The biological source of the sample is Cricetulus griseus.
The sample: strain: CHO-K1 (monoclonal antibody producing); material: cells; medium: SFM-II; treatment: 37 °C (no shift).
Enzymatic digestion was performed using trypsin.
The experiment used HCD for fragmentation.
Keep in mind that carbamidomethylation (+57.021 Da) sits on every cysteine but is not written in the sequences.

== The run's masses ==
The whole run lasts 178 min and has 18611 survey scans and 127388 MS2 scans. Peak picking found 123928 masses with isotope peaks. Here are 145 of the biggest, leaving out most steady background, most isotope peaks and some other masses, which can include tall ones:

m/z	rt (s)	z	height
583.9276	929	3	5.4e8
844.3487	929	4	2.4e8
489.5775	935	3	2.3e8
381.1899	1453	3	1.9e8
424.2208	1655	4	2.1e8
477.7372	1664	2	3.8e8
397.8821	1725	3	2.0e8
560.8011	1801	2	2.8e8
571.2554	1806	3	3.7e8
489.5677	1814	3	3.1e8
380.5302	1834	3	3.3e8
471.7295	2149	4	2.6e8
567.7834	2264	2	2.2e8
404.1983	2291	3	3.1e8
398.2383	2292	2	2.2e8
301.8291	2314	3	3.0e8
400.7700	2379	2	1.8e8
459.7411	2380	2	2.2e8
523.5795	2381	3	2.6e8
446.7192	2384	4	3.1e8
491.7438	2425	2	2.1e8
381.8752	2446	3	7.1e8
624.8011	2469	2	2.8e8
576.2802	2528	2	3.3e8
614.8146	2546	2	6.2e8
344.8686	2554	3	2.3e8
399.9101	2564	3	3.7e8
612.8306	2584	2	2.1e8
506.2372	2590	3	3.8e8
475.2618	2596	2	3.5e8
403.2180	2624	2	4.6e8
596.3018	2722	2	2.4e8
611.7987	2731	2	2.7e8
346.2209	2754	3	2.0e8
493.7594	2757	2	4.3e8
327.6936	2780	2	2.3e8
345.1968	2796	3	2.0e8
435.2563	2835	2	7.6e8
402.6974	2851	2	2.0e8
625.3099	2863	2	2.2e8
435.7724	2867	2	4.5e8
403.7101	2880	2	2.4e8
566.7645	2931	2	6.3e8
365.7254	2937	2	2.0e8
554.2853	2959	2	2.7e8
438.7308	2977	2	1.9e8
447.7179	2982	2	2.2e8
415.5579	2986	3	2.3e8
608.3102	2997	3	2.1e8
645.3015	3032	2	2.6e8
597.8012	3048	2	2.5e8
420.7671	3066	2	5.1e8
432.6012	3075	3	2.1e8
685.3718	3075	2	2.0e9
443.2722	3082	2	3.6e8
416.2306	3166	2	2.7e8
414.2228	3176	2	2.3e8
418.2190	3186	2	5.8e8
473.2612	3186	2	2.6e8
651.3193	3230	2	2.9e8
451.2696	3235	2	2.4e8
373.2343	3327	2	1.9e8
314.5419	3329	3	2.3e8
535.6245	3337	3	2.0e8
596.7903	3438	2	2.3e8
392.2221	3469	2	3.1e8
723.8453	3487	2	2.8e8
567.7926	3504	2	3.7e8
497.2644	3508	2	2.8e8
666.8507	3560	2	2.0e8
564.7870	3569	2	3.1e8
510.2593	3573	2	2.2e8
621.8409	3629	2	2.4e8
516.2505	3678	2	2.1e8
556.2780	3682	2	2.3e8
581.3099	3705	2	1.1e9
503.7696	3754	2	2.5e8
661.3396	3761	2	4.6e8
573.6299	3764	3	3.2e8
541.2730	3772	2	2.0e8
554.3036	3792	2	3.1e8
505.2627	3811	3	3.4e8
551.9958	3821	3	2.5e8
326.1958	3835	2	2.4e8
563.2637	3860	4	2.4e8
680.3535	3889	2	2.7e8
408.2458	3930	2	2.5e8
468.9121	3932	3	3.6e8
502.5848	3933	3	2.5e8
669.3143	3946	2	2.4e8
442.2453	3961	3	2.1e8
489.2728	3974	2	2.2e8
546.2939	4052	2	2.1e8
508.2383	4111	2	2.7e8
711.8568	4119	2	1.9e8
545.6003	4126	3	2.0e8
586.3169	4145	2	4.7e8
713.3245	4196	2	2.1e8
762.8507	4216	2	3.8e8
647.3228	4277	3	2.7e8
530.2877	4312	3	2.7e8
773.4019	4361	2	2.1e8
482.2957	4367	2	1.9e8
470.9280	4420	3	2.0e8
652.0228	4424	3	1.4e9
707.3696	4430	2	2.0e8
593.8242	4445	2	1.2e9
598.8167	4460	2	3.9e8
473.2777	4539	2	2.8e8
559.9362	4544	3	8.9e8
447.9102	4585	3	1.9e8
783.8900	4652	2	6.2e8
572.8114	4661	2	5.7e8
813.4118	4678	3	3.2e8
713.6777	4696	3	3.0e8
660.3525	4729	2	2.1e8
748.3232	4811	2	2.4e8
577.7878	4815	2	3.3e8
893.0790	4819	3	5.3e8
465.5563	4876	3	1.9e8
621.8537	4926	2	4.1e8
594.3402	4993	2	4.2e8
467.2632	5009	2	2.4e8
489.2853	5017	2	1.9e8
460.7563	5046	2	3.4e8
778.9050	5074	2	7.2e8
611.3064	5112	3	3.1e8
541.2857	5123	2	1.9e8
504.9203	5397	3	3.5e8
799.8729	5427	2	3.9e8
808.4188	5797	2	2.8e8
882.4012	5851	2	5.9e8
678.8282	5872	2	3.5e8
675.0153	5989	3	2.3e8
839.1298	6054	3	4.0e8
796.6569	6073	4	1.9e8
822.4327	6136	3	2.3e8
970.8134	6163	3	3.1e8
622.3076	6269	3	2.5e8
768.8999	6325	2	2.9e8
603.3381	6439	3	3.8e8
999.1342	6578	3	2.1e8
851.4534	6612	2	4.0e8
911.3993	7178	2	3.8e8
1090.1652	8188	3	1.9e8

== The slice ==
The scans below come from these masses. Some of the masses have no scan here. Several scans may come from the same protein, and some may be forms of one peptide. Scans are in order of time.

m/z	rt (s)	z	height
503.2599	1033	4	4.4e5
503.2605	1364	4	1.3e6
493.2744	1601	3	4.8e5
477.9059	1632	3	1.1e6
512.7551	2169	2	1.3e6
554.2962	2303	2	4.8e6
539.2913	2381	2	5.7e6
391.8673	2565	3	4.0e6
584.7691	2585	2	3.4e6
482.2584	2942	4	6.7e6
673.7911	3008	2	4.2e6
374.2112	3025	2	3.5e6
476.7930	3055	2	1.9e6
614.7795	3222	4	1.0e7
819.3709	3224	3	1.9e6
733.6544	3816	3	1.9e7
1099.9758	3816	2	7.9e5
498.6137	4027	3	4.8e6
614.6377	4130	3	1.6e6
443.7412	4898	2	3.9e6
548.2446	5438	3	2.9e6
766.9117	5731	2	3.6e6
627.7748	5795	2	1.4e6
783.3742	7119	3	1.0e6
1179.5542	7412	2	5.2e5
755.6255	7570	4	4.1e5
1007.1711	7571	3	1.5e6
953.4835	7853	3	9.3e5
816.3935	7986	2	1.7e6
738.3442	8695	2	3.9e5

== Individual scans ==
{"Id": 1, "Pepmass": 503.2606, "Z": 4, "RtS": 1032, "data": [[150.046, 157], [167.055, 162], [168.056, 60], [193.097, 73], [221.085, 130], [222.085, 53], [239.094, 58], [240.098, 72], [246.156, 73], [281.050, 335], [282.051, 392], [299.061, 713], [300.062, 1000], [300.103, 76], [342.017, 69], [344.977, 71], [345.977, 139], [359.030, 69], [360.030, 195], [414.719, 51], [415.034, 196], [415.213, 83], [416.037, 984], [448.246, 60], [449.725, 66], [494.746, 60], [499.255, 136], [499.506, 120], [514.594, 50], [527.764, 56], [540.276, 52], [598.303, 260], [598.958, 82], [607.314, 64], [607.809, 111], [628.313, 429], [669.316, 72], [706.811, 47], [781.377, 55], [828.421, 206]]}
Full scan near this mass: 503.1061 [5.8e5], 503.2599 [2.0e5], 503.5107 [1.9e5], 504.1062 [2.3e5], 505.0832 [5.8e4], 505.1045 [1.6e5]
Marked peaks: [(246.156, "y2 +AR"), (828.421, "y7"), (414.719, "y7(2+)"), (607.314, "y11(2+)"), (514.594, "y14(3+) +AEK"), (540.276, "b5"), (669.316, "b6 +E"), (527.764, "b10(2+)"), (598.303, "y11-18(2+)")]
Possible identities:
1) KPQDAEKDAAKPEQVEAR (prob. 90%)

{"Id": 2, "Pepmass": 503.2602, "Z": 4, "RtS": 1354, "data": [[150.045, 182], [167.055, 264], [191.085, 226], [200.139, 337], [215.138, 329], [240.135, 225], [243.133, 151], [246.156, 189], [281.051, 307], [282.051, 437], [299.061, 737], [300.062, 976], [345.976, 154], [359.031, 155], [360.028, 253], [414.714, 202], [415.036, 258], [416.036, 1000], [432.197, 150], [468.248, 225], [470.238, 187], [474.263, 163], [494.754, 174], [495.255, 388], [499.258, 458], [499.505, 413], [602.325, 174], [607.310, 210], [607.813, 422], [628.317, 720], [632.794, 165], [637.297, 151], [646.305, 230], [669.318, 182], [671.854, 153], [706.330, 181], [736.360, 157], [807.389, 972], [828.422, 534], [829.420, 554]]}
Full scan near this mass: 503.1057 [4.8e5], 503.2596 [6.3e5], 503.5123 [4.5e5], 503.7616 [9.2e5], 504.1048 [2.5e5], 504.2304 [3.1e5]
Same precursor as scan 1, but 5 min later. The peaks in common include scan 1's b6, y2, y7, y7(2+) and y11(2+).
Marked peaks: [(246.156, "y2 +AR"), (474.263, "y4 +VE"), (602.325, "y5 +Q"), (828.422, "y7 +PE"), (414.714, "y7(2+)"), (607.310, "y11(2+)"), (669.318, "b6"), (470.238, "b13(3+)"), (829.420, "y7 iso1")]
Possible identities:
1) KPQDAEKDAAKPEQVEAR (prob. 90%)

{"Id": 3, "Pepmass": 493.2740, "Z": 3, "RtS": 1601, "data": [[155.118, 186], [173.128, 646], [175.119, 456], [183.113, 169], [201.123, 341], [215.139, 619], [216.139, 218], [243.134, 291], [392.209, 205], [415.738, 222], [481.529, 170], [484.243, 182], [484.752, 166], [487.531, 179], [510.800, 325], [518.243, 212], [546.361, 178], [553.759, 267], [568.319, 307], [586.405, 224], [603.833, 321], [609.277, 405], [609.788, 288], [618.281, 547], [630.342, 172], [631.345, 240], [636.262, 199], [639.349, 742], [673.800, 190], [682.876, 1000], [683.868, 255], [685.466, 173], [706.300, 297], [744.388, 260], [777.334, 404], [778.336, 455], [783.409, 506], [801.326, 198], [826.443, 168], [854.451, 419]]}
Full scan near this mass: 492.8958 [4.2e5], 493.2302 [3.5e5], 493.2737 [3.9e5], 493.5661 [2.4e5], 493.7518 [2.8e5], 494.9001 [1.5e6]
Marked peaks: [(546.361, "y5"), (510.800, "y9(2+)"), (568.319, "y10(2+) +D"), (603.833, "y11(2+) +A"), (639.349, "y12(2+) +A"), (682.876, "y13(2+) +S"), (201.123, "b2 +LS"), (630.342, "y12-18(2+)"), (183.113, "b2-18"), (173.128, "a2")]
Possible identities:
1) LSAADHSLHLSKAK (prob. 90%)

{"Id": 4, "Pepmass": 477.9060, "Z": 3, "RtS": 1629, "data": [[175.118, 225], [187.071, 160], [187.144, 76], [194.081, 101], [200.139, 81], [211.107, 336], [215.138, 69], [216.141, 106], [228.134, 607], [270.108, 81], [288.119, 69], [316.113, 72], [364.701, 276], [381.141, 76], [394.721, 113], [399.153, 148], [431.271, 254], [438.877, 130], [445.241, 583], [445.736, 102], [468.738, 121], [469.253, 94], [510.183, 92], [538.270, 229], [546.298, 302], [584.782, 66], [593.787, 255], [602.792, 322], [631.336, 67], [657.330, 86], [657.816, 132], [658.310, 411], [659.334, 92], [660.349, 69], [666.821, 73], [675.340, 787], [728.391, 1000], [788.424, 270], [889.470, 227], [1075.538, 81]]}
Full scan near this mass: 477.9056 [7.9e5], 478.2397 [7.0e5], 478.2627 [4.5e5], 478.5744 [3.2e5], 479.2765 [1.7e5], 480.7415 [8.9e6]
Marked peaks: [(175.118, "y1 +R"), (431.271, "y4 +GAK"), (216.141, "y4(2+)"), (546.298, "y5 +D"), (675.340, "y6 +E"), (788.424, "y7 +I"), (889.470, "y8 +T"), (445.241, "y8(2+)"), (1075.538, "y10 +GE"), (538.270, "y10(2+)"), (602.792, "y11(2+) +E"), (666.821, "y12(2+) +Q"), (228.134, "b2 +VQ"), (657.330, "y6-18"), (658.310, "y6-17"), (593.787, "y11-18(2+)"), (657.816, "y12-18(2+)"), (211.107, "b2-17"), (200.139, "a2"), (187.071, "internal EG"), (187.144, "internal TI-28"), (215.138, "internal TI"), (270.108, "internal GET-18"), (288.119, "internal GET"), (316.113, "internal EGE")]
Possible identities:
1) VQEGETIEDGAKR (prob. 99%)

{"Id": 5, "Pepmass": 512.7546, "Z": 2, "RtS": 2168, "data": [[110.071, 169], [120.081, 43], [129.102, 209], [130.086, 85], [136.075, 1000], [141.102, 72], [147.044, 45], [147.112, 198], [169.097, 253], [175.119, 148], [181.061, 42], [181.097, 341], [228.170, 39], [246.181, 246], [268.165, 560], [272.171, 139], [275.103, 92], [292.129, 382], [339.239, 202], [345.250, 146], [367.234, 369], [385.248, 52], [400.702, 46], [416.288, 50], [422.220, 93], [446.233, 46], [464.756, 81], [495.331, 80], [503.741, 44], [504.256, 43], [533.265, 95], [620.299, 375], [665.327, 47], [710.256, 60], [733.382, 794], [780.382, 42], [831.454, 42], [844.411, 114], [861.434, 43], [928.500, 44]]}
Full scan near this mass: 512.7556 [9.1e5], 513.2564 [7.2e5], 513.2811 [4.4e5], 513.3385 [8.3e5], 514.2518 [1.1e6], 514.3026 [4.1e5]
Marked peaks: [(175.119, "y1 +R"), (446.233, "y4 +EAA"), (533.265, "y5 +S"), (620.299, "y6 +S"), (733.382, "y7 +L"), (861.434, "y8 +Q"), (292.129, "b2 +YQ"), (844.411, "y8-17"), (422.220, "y8-18(2+)"), (275.103, "b2-17"), (136.075, "Y immonium")]
Possible identities:
1) YQLSSEAAR (prob. 99%)

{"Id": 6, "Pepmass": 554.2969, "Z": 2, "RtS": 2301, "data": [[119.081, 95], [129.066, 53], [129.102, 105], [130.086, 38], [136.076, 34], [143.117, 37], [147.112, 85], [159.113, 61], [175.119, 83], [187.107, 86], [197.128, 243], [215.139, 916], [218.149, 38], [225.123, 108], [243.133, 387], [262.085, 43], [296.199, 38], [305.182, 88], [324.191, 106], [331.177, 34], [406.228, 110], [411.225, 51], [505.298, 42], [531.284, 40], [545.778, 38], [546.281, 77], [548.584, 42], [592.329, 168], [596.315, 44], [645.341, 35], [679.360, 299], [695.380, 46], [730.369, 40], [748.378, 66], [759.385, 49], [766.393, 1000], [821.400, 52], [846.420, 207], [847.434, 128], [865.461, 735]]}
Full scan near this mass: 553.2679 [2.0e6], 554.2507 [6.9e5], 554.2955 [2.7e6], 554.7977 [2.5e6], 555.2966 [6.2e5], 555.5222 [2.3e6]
Marked peaks: [(147.112, "y1 +K"), (218.149, "y2 +A"), (305.182, "y3 +S"), (406.228, "y4 +T"), (505.298, "y5 +V"), (592.329, "y6 +S"), (679.360, "y7 +S"), (766.393, "y8 +S"), (865.461, "y9 +V"), (243.133, "b2 +EI"), (129.102, "y1-18"), (130.086, "y1-17"), (331.177, "y7-18(2+)"), (748.378, "y8-18"), (225.123, "b2-18"), (324.191, "b3-18"), (411.225, "b4-18"), (215.139, "a2"), (159.113, "internal VS-28"), (187.107, "internal VS")]
Possible identities:
1) EIVSSSVTSAK (prob. 99%)
Probable second peptide in the scan: TCSNVNWAR/2 at m/z 554.25, with y1 175.119, b2 262.085, y4 546.281, y5 645.341, y6 759.385, y7 846.420

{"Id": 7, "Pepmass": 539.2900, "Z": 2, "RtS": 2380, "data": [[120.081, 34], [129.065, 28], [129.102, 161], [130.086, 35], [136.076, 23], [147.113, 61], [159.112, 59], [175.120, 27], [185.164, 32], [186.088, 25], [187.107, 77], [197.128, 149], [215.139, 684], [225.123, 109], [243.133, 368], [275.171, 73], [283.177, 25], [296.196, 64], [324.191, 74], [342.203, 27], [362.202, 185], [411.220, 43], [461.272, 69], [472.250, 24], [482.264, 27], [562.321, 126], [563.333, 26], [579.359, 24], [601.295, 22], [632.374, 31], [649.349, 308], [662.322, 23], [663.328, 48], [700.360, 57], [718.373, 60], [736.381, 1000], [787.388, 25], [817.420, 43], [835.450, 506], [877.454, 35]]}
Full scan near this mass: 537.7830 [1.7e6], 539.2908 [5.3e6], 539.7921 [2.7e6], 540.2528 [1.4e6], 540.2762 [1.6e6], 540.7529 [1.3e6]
Marked peaks: [(147.113, "y1 +K"), (275.171, "y3 +GA"), (362.202, "y4 +S"), (461.272, "y5 +V"), (562.321, "y6 +T"), (649.349, "y7 +S"), (736.381, "y8 +S"), (835.450, "y9 +V"), (243.133, "b2 +EL"), (342.203, "b3 +V"), (129.102, "y1-18"), (130.086, "y1-17"), (718.373, "y8-18"), (225.123, "b2-18"), (324.191, "b3-18"), (411.220, "b4-18"), (215.139, "a2"), (129.065, "internal GA"), (159.112, "internal VS-28"), (187.107, "internal VS")]
Possible identities:
1) ELVSSTVSGAK (prob. 99%)

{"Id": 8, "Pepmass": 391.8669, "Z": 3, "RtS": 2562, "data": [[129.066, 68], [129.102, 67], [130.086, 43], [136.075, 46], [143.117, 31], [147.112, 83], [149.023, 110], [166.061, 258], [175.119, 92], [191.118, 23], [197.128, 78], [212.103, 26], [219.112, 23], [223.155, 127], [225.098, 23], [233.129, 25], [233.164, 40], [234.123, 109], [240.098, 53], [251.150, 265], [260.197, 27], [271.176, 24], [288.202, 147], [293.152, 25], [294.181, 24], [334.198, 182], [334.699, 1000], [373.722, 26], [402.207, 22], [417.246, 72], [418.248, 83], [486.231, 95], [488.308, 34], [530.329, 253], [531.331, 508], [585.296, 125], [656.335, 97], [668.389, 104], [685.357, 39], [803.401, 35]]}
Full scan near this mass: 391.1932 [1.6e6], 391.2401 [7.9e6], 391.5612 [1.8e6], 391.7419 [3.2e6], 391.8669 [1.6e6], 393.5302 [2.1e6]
Marked peaks: [(147.112, "y1 +K"), (486.231, "y4 +SHD"), (585.296, "y5 +V"), (293.152, "y5(2+)"), (656.335, "y6 +A"), (803.401, "y7 +F"), (402.207, "y7(2+)"), (129.102, "y1-18"), (130.086, "y1-17"), (240.098, "b2-18")]
Possible identities:
1) EQLFAVSHDK (prob. 90%)

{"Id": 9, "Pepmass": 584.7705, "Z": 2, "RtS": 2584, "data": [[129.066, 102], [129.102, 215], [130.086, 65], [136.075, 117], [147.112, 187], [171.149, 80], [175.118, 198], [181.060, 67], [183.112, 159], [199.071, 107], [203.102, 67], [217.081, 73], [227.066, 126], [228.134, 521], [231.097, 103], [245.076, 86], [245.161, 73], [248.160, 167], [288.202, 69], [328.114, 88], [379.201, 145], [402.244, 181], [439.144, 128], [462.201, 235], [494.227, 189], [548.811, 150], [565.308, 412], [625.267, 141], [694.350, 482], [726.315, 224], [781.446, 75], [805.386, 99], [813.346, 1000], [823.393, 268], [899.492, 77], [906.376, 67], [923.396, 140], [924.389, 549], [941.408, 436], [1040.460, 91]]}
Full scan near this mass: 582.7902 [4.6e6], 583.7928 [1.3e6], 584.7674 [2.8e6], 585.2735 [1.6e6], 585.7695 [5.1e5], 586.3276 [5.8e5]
Marked peaks: [(147.112, "y1 +K"), (248.160, "y2 +T"), (379.201, "y3 +M"), (494.227, "y4 +D"), (625.267, "y5 +M"), (726.315, "y6 +T"), (813.346, "y7 +S"), (941.408, "y8 +Q"), (129.066, "b2 +GA"), (228.134, "b3 +V"), (129.102, "y1-18"), (130.086, "y1-17"), (923.396, "y8-18"), (462.201, "y8-18(2+)")]
Possible identities:
1) GAVQSTMDMTK (prob. 99%)
Probable second peptide in the scan: EDTEEYNLR/2 at m/z 584.76, with y1 175.118, b2 245.076, y2 288.202, y3 402.244, y4 565.308, y5 694.350, y6 823.393

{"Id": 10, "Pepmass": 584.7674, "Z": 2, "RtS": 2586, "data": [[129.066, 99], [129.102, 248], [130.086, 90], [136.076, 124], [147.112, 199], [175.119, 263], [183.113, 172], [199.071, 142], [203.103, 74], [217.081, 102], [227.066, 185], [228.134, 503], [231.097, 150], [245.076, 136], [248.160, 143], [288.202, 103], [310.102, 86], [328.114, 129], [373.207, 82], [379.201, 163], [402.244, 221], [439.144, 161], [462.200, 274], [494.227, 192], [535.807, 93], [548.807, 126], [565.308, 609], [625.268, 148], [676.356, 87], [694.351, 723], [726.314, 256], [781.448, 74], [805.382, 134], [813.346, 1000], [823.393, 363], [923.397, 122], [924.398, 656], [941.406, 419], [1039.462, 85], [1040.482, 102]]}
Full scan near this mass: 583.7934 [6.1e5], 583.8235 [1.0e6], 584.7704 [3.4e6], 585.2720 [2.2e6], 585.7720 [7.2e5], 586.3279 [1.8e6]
The same precursor as scan 9 and at about the same time. Recurring here: that scan's y1, y2, y3, y4, y5, y6, y7 and y8.
Marked peaks: [(147.112, "y1 +K"), (248.160, "y2 +T"), (379.201, "y3 +M"), (494.227, "y4 +D"), (625.268, "y5 +M"), (726.314, "y6 +T"), (813.346, "y7 +S"), (941.406, "y8 +Q"), (1040.482, "y9 +V"), (129.066, "b2 +GA"), (228.134, "b3 +V"), (129.102, "y1-18"), (130.086, "y1-17"), (923.397, "y8-18"), (462.200, "y8-18(2+)")]
Possible identities:
1) GAVQSTMDMTK (prob. 99%)
Probable second peptide in the scan: EDTEEYNLR/2 at m/z 584.76, with y1 175.119, b2 245.076, y2 288.202, y3 402.244, y4 565.308, y5 694.351, y6 823.393, y8 1039.462

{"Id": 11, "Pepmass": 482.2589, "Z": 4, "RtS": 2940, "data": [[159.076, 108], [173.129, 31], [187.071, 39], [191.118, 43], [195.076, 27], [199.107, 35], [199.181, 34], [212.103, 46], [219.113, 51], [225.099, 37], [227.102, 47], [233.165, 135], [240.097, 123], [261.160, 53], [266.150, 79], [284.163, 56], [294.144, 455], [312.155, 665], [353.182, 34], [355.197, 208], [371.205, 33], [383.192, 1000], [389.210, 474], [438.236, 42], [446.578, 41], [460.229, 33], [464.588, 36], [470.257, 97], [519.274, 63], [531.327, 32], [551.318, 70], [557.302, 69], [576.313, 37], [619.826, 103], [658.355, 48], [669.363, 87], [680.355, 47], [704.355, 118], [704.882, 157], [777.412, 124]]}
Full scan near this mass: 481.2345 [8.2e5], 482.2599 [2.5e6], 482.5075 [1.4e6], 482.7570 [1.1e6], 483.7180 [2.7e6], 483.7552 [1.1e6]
Marked peaks: [(371.205, "y3 +SHK"), (557.302, "y5 +SV"), (658.355, "y6 +T"), (576.313, "y10(2+)"), (619.826, "y11(2+) +S"), (669.363, "y12(2+) +V"), (446.578, "y12(3+)"), (704.882, "y13(2+) +A"), (470.257, "y13(3+)"), (519.274, "b14(3+)"), (240.097, "b2-18"), (353.182, "b3-18")]
Possible identities:
1) EQLFAVSHDKLTSVSHK (prob. 90%)

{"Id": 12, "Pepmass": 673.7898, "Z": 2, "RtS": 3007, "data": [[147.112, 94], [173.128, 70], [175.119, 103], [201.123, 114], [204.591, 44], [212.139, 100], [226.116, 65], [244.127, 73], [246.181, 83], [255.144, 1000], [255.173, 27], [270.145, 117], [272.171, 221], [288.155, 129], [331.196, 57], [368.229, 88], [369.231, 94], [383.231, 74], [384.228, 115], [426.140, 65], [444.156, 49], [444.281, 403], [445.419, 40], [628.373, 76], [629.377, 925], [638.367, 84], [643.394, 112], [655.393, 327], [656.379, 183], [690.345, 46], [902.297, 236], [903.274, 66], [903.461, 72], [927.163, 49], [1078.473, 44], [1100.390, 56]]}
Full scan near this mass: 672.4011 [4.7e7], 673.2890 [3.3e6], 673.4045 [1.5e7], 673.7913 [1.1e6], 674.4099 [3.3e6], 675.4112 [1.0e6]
Marked peaks: no ion series assigned
Possible identities: unassigned

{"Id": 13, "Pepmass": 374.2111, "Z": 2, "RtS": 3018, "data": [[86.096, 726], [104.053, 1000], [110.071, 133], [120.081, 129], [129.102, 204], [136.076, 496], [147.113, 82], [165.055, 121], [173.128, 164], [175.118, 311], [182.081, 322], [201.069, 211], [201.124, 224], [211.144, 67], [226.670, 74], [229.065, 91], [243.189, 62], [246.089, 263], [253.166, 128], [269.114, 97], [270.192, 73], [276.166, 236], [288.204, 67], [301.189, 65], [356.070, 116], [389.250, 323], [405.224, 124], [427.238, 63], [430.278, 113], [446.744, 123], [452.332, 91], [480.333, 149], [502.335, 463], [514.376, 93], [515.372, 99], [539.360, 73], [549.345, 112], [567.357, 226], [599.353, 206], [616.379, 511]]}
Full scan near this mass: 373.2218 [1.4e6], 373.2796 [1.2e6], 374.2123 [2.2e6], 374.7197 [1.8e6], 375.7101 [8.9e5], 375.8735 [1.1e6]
Marked peaks: [(175.118, "y1 +R"), (276.166, "y2 +T"), (389.250, "y3 +I"), (502.335, "y4 +L"), (616.379, "y6 +GG"), (246.089, "b3 +MGG"), (599.353, "y6-17"), (86.096, "L/I immonium"), (104.053, "M immonium")]
Possible identities:
1) MGGLITR (prob. 98%)

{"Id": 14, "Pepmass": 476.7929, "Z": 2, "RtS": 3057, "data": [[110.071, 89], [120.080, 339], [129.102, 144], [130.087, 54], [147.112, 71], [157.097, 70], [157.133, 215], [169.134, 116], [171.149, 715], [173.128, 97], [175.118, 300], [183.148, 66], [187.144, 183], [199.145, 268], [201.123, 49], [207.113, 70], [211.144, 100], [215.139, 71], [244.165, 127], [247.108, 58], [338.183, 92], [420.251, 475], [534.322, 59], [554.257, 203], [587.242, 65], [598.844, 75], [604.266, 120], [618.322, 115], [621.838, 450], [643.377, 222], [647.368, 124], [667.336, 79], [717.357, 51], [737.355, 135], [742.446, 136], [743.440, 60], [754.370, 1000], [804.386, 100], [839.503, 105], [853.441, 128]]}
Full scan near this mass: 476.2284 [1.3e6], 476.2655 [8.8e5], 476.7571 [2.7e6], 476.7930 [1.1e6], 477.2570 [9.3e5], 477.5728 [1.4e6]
Marked peaks: [(147.112, "y1 +K"), (244.165, "y2 +P"), (643.377, "y6"), (742.446, "y7 +V"), (839.503, "y8 +P"), (420.251, "y8(2+)"), (211.144, "b2 +LP"), (129.102, "y1-18"), (130.087, "y1-17"), (183.148, "a2")]
Possible identities:
1) LPVGQTLPK (prob. 99%)

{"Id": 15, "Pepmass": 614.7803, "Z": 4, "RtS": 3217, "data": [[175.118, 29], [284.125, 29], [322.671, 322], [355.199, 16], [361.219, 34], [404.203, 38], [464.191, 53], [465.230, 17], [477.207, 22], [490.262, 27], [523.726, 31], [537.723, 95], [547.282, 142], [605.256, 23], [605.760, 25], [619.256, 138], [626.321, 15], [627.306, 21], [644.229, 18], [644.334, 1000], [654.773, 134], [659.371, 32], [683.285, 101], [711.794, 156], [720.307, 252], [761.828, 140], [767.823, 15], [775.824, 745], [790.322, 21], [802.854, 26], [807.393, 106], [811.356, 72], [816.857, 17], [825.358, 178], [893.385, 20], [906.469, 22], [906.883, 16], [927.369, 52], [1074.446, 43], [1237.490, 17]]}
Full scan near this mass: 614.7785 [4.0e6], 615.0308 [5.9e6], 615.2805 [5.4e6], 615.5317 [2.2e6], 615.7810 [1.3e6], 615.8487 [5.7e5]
Marked peaks: [(175.118, "y1 +R"), (361.219, "y3 +VS"), (490.262, "y4 +E"), (547.282, "y5 +G"), (644.334, "y6 +P"), (322.671, "y6(2+)"), (807.393, "y7 +Y"), (404.203, "y7(2+)"), (906.469, "y8 +V"), (790.322, "b6"), (927.369, "b7 +H"), (464.191, "b7(2+)"), (1074.446, "b8 +F"), (537.723, "b8(2+)"), (1237.490, "b9 +Y"), (619.256, "b9(2+)"), (654.773, "b10(2+) +A"), (683.285, "b11(2+) +G"), (711.794, "b12(2+) +G"), (775.824, "b13(2+) +Q"), (825.358, "b14(2+) +V"), (906.883, "b15(2+) +Y"), (626.321, "y6-18"), (627.306, "y6-17"), (816.857, "b14-17(2+)"), (284.125, "internal PGE")]
Possible identities:
1) TRENECHFYAGGQVYPGEVSR (prob. 99%)

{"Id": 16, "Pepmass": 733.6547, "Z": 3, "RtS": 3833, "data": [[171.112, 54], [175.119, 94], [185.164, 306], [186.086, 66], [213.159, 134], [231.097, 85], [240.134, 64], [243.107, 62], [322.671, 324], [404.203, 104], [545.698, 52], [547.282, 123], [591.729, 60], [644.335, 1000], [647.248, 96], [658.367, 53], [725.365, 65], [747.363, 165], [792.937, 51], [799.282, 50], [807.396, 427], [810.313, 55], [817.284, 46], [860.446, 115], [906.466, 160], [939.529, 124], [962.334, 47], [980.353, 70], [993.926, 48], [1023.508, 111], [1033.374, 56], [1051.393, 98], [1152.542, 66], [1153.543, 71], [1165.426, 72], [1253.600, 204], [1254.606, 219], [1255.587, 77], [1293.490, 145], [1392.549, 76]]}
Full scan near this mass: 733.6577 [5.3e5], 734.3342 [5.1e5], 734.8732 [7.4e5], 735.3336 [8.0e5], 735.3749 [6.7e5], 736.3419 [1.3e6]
Relative to scan 15, the neutral mass is about 257.15 Da lighter. Shared peaks include scan 15's y1, y5, y6, y6(2+), y7, y7(2+) and y8. Shifted by that mass, divided by the ion's charge: scan 15's b8 to 817.284 (b6 here), b9 to 980.353 (b7 here), b13(2+) to 647.248 (b11(2+) here).
Marked peaks: [(175.119, "y1 +R"), (547.282, "y5"), (644.335, "y6 +P"), (322.671, "y6(2+)"), (807.396, "y7 +Y"), (404.203, "y7(2+)"), (906.466, "y8 +V"), (817.284, "b6"), (980.353, "b7 +Y"), (1051.393, "b8 +A"), (1165.426, "b10 +GG"), (1293.490, "b11 +Q"), (647.248, "b11(2+)"), (1392.549, "b12 +V"), (799.282, "b6-18"), (962.334, "b7-18"), (1033.374, "b8-18"), (545.698, "b9-18(2+)"), (186.086, "internal GQ"), (243.107, "internal GGQ")]
Possible identities:
1) ENECHFYAGGQVYPGEVSR (prob. 99%)
Probable second peptide in the scan: VITEYLNAQESAK/2 at m/z 733.38, with b2 213.159, y7 747.363, y8 860.446, y9 1023.508, y11 1253.600

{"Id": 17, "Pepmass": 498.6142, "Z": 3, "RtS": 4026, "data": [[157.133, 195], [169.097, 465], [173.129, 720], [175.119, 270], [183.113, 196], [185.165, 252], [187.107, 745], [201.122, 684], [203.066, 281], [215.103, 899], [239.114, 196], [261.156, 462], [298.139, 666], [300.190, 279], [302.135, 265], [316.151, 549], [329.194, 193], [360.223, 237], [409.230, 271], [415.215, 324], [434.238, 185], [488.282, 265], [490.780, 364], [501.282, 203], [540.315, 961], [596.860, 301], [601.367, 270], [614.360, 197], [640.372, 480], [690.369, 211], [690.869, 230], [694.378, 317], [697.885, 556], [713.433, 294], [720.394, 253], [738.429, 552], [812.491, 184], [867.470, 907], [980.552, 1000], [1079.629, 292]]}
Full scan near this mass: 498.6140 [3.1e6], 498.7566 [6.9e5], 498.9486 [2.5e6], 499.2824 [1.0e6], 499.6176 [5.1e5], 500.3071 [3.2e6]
Marked peaks: [(261.156, "y2 +NK"), (360.223, "y3 +V"), (488.282, "y4 +Q"), (601.367, "y5 +I"), (738.429, "y6 +H"), (867.470, "y7 +E"), (434.238, "y7(2+)"), (980.552, "y8 +I"), (490.780, "y8(2+)"), (1079.629, "y9 +V"), (540.315, "y9(2+)"), (596.860, "y10(2+) +L"), (640.372, "y11(2+) +S"), (697.885, "y12(2+) +D"), (215.103, "b2 +VD"), (302.135, "b3 +S"), (415.215, "b4 +L"), (187.107, "a2"), (173.129, "internal SL-28"), (183.113, "internal SL-18"), (201.122, "internal SL"), (203.066, "internal DS"), (298.139, "internal DSL-18"), (300.190, "internal SLV"), (316.151, "internal DSL")]
Possible identities:
1) VDSLVIEHIQVNK (prob. 99%)

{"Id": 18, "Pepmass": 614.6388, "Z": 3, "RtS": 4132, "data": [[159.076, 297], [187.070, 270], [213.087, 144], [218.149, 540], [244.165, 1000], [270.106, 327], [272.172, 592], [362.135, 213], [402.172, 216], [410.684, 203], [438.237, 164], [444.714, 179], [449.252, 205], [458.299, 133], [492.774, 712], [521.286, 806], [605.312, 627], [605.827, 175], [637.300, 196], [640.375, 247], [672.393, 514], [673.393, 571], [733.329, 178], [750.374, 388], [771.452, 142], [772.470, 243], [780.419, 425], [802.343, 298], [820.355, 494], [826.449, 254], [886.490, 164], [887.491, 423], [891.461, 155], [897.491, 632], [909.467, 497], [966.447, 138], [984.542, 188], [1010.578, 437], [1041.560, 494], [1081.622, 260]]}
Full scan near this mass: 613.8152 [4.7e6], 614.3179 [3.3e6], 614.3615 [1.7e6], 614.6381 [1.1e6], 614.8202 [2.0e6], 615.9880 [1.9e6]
Marked peaks: [(438.237, "y4"), (780.419, "y7 +TLQ"), (909.467, "y8 +E"), (733.329, "b6"), (820.355, "b7 +S"), (410.684, "b7(2+)"), (891.461, "y8-18"), (802.343, "b7-18"), (402.172, "b7-17(2+)")]
Possible identities:
1) SYRDPNSIETLQSFGK (prob. 90%)

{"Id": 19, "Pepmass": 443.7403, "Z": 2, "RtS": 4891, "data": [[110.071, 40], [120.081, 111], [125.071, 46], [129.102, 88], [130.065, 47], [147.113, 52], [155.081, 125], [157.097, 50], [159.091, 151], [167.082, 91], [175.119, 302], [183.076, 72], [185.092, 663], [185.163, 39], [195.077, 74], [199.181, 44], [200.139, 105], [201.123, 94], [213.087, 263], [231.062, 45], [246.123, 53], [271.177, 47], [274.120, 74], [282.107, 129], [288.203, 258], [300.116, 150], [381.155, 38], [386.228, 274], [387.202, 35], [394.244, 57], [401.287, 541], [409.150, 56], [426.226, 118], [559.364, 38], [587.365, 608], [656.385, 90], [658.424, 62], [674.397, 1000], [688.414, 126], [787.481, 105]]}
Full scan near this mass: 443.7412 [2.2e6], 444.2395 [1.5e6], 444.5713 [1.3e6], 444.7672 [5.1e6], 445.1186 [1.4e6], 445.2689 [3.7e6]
Marked peaks: [(175.119, "y1 +R"), (288.203, "y2 +I"), (401.287, "y3 +L"), (587.365, "y4 +W"), (674.397, "y5 +S"), (386.228, "y6(2+) +P"), (213.087, "b2 +DP"), (300.116, "b3 +S"), (271.177, "y2-17"), (656.385, "y5-18"), (195.077, "b2-18"), (282.107, "b3-18"), (185.092, "a2"), (246.123, "internal SW-28"), (274.120, "internal SW"), (387.202, "internal SWL"), (159.091, "W immonium")]
Possible identities:
1) DPSWLIR (prob. 99%)

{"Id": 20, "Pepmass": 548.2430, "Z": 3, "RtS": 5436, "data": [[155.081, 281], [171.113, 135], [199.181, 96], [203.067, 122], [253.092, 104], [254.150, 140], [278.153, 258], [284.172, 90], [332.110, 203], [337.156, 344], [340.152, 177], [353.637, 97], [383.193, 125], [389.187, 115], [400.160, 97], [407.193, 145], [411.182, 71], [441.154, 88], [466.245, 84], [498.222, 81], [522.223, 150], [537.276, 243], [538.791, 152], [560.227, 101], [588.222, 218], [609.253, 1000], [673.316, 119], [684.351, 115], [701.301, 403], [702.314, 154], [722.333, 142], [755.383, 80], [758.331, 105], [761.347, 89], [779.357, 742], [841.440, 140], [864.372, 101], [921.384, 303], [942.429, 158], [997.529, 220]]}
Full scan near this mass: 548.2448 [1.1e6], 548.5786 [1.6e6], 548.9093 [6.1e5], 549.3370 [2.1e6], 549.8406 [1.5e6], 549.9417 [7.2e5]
Marked peaks: [(278.153, "y2 +MK"), (407.193, "y3 +E"), (522.223, "y4 +D"), (609.253, "y5 +S"), (722.333, "y6 +L"), (779.357, "y7 +G"), (942.429, "y8 +Y"), (441.154, "b4"), (588.222, "b5 +F"), (701.301, "b6 +L"), (864.372, "b7 +Y"), (921.384, "b8 +G"), (389.187, "y3-18"), (761.347, "y7-18"), (560.227, "a5"), (171.113, "internal GL"), (203.067, "internal SD"), (253.092, "internal DH"), (332.110, "internal SDE"), (400.160, "internal DHF")]
Possible identities:
1) GMDHFLYGLSDEMK (prob. 99%)

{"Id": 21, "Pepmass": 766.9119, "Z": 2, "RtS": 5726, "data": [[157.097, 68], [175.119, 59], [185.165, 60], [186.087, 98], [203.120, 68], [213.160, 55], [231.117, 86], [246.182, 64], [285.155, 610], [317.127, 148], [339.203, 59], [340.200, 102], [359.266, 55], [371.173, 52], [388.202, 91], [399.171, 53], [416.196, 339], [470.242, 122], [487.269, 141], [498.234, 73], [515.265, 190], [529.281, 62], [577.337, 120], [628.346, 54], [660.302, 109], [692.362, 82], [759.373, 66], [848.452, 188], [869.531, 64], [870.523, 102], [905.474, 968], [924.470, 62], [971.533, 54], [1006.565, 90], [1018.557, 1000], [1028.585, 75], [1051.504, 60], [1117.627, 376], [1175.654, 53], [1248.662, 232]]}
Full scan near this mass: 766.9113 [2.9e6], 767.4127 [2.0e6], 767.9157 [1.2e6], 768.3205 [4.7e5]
Marked peaks: [(246.182, "y2 +VK"), (359.266, "y3 +L"), (577.337, "y5 +SM"), (692.362, "y6 +D"), (848.452, "y8 +GV"), (905.474, "y9 +G"), (1018.557, "y10 +I"), (1117.627, "y11 +V"), (1248.662, "y12 +M"), (157.097, "b2 +VG"), (285.155, "b3 +Q"), (416.196, "b4 +M"), (515.265, "b5 +V"), (628.346, "b6 +I"), (399.171, "b4-17"), (498.234, "b5-17"), (388.202, "a4"), (487.269, "a5"), (185.165, "internal VI-28"), (186.087, "internal GQ"), (203.120, "internal MV-28"), (213.160, "internal VI"), (231.117, "internal MV"), (317.127, "internal GQM")]
Possible identities:
1) VGQMVIGGVDSMLVK (prob. 99%)

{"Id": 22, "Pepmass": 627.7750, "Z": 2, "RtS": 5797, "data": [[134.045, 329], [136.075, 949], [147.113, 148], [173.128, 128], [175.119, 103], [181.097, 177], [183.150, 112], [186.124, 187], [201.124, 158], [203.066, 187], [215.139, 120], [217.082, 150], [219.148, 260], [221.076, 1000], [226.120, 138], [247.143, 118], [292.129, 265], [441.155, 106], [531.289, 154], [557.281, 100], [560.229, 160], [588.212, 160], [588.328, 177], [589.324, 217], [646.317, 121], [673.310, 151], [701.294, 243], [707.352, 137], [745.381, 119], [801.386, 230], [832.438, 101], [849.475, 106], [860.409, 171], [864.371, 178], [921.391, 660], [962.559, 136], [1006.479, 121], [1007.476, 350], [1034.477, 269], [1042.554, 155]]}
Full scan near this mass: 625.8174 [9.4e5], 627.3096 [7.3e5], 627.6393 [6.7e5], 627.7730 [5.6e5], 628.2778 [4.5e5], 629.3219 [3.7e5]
Against scan 20, this peptide measures about 388.17 Da lighter. The peaks in common include scan 20's b4, b7 and b8. Shifted by that mass: scan 20's y5 to 221.076 (y2 here).
Marked peaks: [(134.045, "y1 +D"), (221.076, "y2 +S"), (441.155, "b4"), (864.371, "b7 +FLY"), (921.391, "b8 +G"), (1034.477, "b9 +L"), (203.066, "y2-18"), (1006.479, "a9"), (173.128, "internal LS-28"), (201.124, "internal LS"), (136.075, "Y immonium")]
Possible identities:
1) GMDHFLYGLSD (prob. 99%)

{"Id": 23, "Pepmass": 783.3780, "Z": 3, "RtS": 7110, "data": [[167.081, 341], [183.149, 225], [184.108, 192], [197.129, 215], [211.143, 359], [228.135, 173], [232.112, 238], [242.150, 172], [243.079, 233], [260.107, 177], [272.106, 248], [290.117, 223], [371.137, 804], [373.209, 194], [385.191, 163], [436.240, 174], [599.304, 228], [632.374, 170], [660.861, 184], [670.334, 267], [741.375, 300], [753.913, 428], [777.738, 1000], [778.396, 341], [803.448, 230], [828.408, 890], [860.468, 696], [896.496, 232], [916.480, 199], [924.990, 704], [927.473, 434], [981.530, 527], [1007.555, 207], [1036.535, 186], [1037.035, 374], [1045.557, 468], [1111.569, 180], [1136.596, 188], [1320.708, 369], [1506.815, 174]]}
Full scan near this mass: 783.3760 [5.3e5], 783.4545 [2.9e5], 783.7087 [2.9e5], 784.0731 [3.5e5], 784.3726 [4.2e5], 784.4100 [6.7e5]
Marked peaks: [(436.240, "y4"), (599.304, "y5 +Y"), (670.334, "y6 +A"), (741.375, "y7 +A"), (828.408, "y8 +S"), (927.473, "y9 +V"), (290.117, "b3 +MAS"), (272.106, "b3-18"), (385.191, "b4-18")]
Possible identities:
1) MASLPLISSTCEMVSAAYTSTK (prob. 90%)
Probable second peptide in the scan: QMQLENVSVALEFLDRESIK/3 at m/z 783.75, with b2 260.107, y5 632.374, y8 1007.555, y9 1136.596, y11 1320.708, y13 1506.815

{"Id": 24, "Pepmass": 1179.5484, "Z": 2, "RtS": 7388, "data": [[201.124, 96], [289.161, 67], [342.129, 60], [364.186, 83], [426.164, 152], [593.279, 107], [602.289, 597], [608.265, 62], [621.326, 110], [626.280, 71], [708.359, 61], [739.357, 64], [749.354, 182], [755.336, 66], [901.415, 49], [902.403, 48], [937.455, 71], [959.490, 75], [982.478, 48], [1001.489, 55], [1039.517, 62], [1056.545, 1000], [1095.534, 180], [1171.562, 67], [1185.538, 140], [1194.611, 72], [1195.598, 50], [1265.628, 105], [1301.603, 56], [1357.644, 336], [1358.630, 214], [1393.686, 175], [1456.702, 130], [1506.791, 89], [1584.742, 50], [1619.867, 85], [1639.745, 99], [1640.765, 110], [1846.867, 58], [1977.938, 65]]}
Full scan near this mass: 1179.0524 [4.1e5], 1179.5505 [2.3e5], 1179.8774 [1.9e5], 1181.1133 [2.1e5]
Marked peaks: [(289.161, "y2 +NR"), (602.289, "y5 +PSE"), (749.354, "y6 +F"), (959.490, "y8 +PL"), (1056.545, "y9 +P"), (1171.562, "y10 +D"), (1357.644, "y12 +GE"), (1456.702, "y13 +V"), (1584.742, "y14 +Q"), (1846.867, "y16 +DF"), (201.124, "b2 +TV"), (364.186, "b3 +Y"), (626.280, "b5 +FD"), (901.415, "b7 +FQ"), (1039.517, "y9-17"), (608.265, "b5-18"), (755.336, "b6-18"), (342.129, "internal EDP"), (426.164, "internal YFD")]
Possible identities:
1) TVYFDFQVGEDPPLFPSENR selected as M+1 (prob. 90%)

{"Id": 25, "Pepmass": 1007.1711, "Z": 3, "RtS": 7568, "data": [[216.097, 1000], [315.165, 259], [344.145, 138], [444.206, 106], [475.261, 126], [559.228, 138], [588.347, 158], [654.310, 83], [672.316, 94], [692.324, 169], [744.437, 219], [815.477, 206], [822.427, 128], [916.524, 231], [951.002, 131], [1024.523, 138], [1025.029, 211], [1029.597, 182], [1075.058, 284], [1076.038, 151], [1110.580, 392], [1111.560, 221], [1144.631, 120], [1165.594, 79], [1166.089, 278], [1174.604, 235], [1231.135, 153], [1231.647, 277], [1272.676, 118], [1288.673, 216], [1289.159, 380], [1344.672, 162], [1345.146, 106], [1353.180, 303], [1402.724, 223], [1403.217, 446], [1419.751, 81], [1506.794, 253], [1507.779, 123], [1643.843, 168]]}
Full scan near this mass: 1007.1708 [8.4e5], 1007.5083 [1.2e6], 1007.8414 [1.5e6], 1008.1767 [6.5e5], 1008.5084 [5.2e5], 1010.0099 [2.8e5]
Marked peaks: [(475.261, "y4"), (588.347, "y5 +L"), (744.437, "y7 +GV"), (815.477, "y8 +A"), (916.524, "y9 +T"), (1029.597, "y10 +L"), (1144.631, "y11 +D"), (1272.676, "y12 +Q"), (1419.751, "y13 +F"), (1506.794, "y14 +S"), (1643.843, "y15 +H"), (822.427, "y15(2+)"), (951.002, "y18(2+) +SGI"), (1024.523, "y19(2+) +F"), (1075.058, "y20(2+) +T"), (1110.580, "y21(2+) +A"), (1174.604, "y22(2+) +Q"), (1231.135, "y23(2+) +L"), (1288.673, "y24(2+) +D"), (1353.180, "y25(2+) +E"), (1402.724, "y26(2+) +V"), (216.097, "b2 +SQ"), (315.165, "b3 +V"), (444.206, "b4 +E"), (559.228, "b5 +D"), (672.316, "b6 +L"), (1165.594, "y22-18(2+)"), (1166.089, "y22-17(2+)"), (1344.672, "y25-17(2+)"), (654.310, "b6-18"), (344.145, "internal VED"), (1025.029, "y19(2+) iso1"), (1231.647, "y23(2+) iso1"), (1403.217, "y26(2+) iso1")]
Possible identities:
1) SQVEDLQATFSGIHSFQDLTAGVLAQTR (prob. 99%)

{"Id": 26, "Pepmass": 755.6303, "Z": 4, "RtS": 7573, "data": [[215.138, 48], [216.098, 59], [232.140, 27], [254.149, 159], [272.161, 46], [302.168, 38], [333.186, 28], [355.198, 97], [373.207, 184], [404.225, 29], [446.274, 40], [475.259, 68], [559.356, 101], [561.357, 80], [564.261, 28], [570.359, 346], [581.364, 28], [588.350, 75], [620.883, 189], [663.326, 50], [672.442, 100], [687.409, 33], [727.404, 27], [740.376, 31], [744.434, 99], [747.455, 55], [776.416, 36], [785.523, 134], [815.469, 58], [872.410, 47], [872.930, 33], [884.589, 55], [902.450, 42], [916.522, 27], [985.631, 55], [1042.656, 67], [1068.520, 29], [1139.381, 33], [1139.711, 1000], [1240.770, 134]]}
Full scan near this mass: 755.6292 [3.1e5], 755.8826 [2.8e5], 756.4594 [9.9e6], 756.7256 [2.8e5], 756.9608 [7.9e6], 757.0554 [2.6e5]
The same neutral mass as scan 25, in a different charge state and at about the same time. Recurring here: scan 25's b2, y4, y5, y7, y8 and y9.
Marked peaks: [(404.225, "y3 +QTR"), (475.259, "y4 +A"), (588.350, "y5 +L"), (687.409, "y6 +V"), (744.434, "y7 +G"), (815.469, "y8 +A"), (916.522, "y9 +T"), (902.450, "y25(3+)"), (216.098, "b2 +SQ"), (727.404, "y7-17")]
Possible identities:
1) SQVEDLQATFSGIHSFQDLTAGVLAQTR (prob. 90%)

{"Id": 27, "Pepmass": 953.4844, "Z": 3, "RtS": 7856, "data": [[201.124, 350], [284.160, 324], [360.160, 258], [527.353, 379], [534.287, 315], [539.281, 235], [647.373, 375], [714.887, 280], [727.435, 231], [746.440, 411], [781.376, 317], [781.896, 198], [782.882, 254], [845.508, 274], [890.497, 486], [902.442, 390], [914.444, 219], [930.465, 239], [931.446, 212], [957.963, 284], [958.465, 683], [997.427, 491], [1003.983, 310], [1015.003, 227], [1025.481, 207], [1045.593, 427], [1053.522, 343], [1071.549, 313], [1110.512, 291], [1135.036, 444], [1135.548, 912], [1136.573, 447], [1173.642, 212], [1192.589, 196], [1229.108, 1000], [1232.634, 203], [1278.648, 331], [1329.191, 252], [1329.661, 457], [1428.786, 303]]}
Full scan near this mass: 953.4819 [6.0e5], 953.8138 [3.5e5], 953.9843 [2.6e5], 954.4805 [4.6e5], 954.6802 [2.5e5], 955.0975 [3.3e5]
Marked peaks: [(534.287, "y6"), (647.373, "y7 +L"), (746.440, "y8 +V"), (845.508, "y9 +V"), (1045.593, "y11 +EA"), (1173.642, "y12 +Q"), (1136.573, "y21(2+)"), (360.160, "b3 +MLD")]
Possible identities:
1) MLDINNQQLDLSNWQEAVVLSSGVGK (prob. 90%)

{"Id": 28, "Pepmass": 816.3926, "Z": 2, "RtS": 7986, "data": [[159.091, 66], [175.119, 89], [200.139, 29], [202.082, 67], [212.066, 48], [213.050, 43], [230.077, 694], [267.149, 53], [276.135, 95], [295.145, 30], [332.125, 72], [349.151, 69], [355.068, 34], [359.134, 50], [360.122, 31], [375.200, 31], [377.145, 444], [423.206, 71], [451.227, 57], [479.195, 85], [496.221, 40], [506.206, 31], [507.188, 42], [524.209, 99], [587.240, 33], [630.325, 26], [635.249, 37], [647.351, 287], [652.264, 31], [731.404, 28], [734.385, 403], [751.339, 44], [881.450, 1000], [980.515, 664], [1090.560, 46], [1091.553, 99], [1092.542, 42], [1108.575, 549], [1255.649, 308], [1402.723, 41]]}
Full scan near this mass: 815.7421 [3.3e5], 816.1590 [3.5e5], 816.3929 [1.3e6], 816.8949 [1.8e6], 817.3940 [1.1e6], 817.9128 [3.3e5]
Marked peaks: [(175.119, "y1 +R"), (451.227, "y3 +FE"), (647.351, "y5 +PV"), (734.385, "y6 +S"), (881.450, "y7 +F"), (980.515, "y8 +V"), (1108.575, "y9 +Q"), (1255.649, "y10 +F"), (1402.723, "y11 +F"), (230.077, "b2 +DN"), (377.145, "b3 +F"), (524.209, "b4 +F"), (652.264, "b5 +Q"), (751.339, "b6 +V"), (630.325, "y5-17"), (1090.560, "y9-18"), (1091.553, "y9-17"), (212.066, "b2-18"), (213.050, "b2-17"), (359.134, "b3-18"), (360.122, "b3-17"), (506.206, "b4-18"), (507.188, "b4-17"), (635.249, "b5-17"), (202.082, "a2"), (349.151, "a3"), (496.221, "a4"), (267.149, "internal FF-28"), (276.135, "internal FQ"), (295.145, "internal FF"), (375.200, "internal FQV")]
Possible identities:
1) DNFFQVFSPVFER (prob. 99%)

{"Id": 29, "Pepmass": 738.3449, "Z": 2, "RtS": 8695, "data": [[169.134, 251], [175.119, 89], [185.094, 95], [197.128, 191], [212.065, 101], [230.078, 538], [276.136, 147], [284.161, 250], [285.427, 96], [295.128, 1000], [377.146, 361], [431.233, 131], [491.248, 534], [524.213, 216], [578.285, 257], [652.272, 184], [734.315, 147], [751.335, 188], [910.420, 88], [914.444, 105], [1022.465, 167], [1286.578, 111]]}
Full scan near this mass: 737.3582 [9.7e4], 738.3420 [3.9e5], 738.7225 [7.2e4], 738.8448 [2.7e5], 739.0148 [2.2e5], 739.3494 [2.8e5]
Against scan 28, the neutral mass is about 156.10 Da lighter. The peaks in common include scan 28's b2, b3, b4, b5 and b6. Moved by the same mass: scan 28's y3 to 295.128 (y2 here), y5 to 491.248 (y4 here), y6 to 578.285 (y5 here).
Marked peaks: [(295.128, "y2 +FE"), (491.248, "y4 +PV"), (578.285, "y5 +S"), (230.078, "b2 +DN"), (377.146, "b3 +F"), (524.213, "b4 +F"), (652.272, "b5 +Q"), (751.335, "b6 +V"), (212.065, "b2-18"), (734.315, "b6-17"), (169.134, "internal PV-28"), (185.094, "internal SP"), (197.128, "internal PV"), (276.136, "internal FQ"), (284.161, "internal SPV")]
Possible identities:
1) DNFFQVFSPVFE (prob. 99%)

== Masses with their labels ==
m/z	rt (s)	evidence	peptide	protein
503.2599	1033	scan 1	KPQDAEKDAAKPEQVEAR	Plin3
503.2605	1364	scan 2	KPQDAEKDAAKPEQVEAR	Plin3
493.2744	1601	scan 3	LSAADHSLHLSKAK	Prdx4
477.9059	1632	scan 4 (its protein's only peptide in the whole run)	VQEGETIEDGAKR	Nudt1 (rests on one peptide)
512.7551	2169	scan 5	YQLSSEAAR	Vps45
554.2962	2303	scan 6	EIVSSSVTSAK	Plin3
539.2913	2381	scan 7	ELVSSTVSGAK	Plin3
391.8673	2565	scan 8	EQLFAVSHDK	Pitrm1
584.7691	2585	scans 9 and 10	GAVQSTMDMTK	Plin3
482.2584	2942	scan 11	EQLFAVSHDKLTSVSHK	Pitrm1
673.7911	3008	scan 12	unknown	-
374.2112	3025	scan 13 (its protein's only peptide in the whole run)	MGGLITR	Uncharacterized protein (G3H9H1) (rests on one peptide)
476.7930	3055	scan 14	LPVGQTLPK	Agrn
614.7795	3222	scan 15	TRENECHFYAGGQVYPGEVSR	Prdx4
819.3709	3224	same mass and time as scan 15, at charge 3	TRENECHFYAGGQVYPGEVSR	Prdx4
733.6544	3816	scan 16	ENECHFYAGGQVYPGEVSR	Prdx4
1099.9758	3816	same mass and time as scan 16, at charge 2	ENECHFYAGGQVYPGEVSR	Prdx4
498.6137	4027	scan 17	VDSLVIEHIQVNK	Large ribosomal subunit protein uL22 (G3HMS8)
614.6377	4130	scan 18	SYRDPNSIETLQSFGK	Pitrm1
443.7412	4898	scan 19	DPSWLIR	Pitrm1
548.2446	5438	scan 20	GMDHFLYGLSDEMK	Pitrm1
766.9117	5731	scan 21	VGQMVIGGVDSMLVK	Plin3
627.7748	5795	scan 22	GMDHFLYGLSD	Pitrm1
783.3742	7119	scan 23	MASLPLISSTCEMVSAAYTSTK	Plin3
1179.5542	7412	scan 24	TVYFDFQVGEDPPLFPSENR selected as M+1	Tmed7
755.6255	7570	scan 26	SQVEDLQATFSGIHSFQDLTAGVLAQTR	Plin3
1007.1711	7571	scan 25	SQVEDLQATFSGIHSFQDLTAGVLAQTR	Plin3
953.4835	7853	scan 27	MLDINNQQLDLSNWQEAVVLSSGVGK	Agrn
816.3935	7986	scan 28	DNFFQVFSPVFER	Dnajc2
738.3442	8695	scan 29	DNFFQVFSPVFE	Dnajc2

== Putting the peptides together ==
- Scans 1, 2, 6, 7, 9, 10, 21, 23, 25 and 26: 7 peptides of Perilipin (Plin3, G3HCI0). These scans cover residues 29-50, 123-144, 160-170, 185-199, 312-329 and 368-395 of its 440 residues.
- Scans 3, 15 and 16: 3 peptides of thioredoxin-dependent peroxiredoxin (Prdx4, A0A9J7GJH0). These scans cover residues 49-83 of its 299 residues.
- Scans 8, 11, 18, 19, 20 and 22: 6 peptides of Presequence protease, mitochondrial (Pitrm1, G3GR85). These scans cover residues 921-936, 972-985, 990-1006 and 1030-1036 of its 1036 residues.
- Scans 14 and 27: 2 peptides of Agrin (Agrn, A0A061IHM8). These scans cover residues 1512-1537 and 1990-1998 of its 2036 residues.
- Scans 28 and 29: 2 peptides of DnaJ homolog subfamily C member 2 (Dnajc2, A0A8C2LE85). These scans cover residues 176-188 of its 621 residues.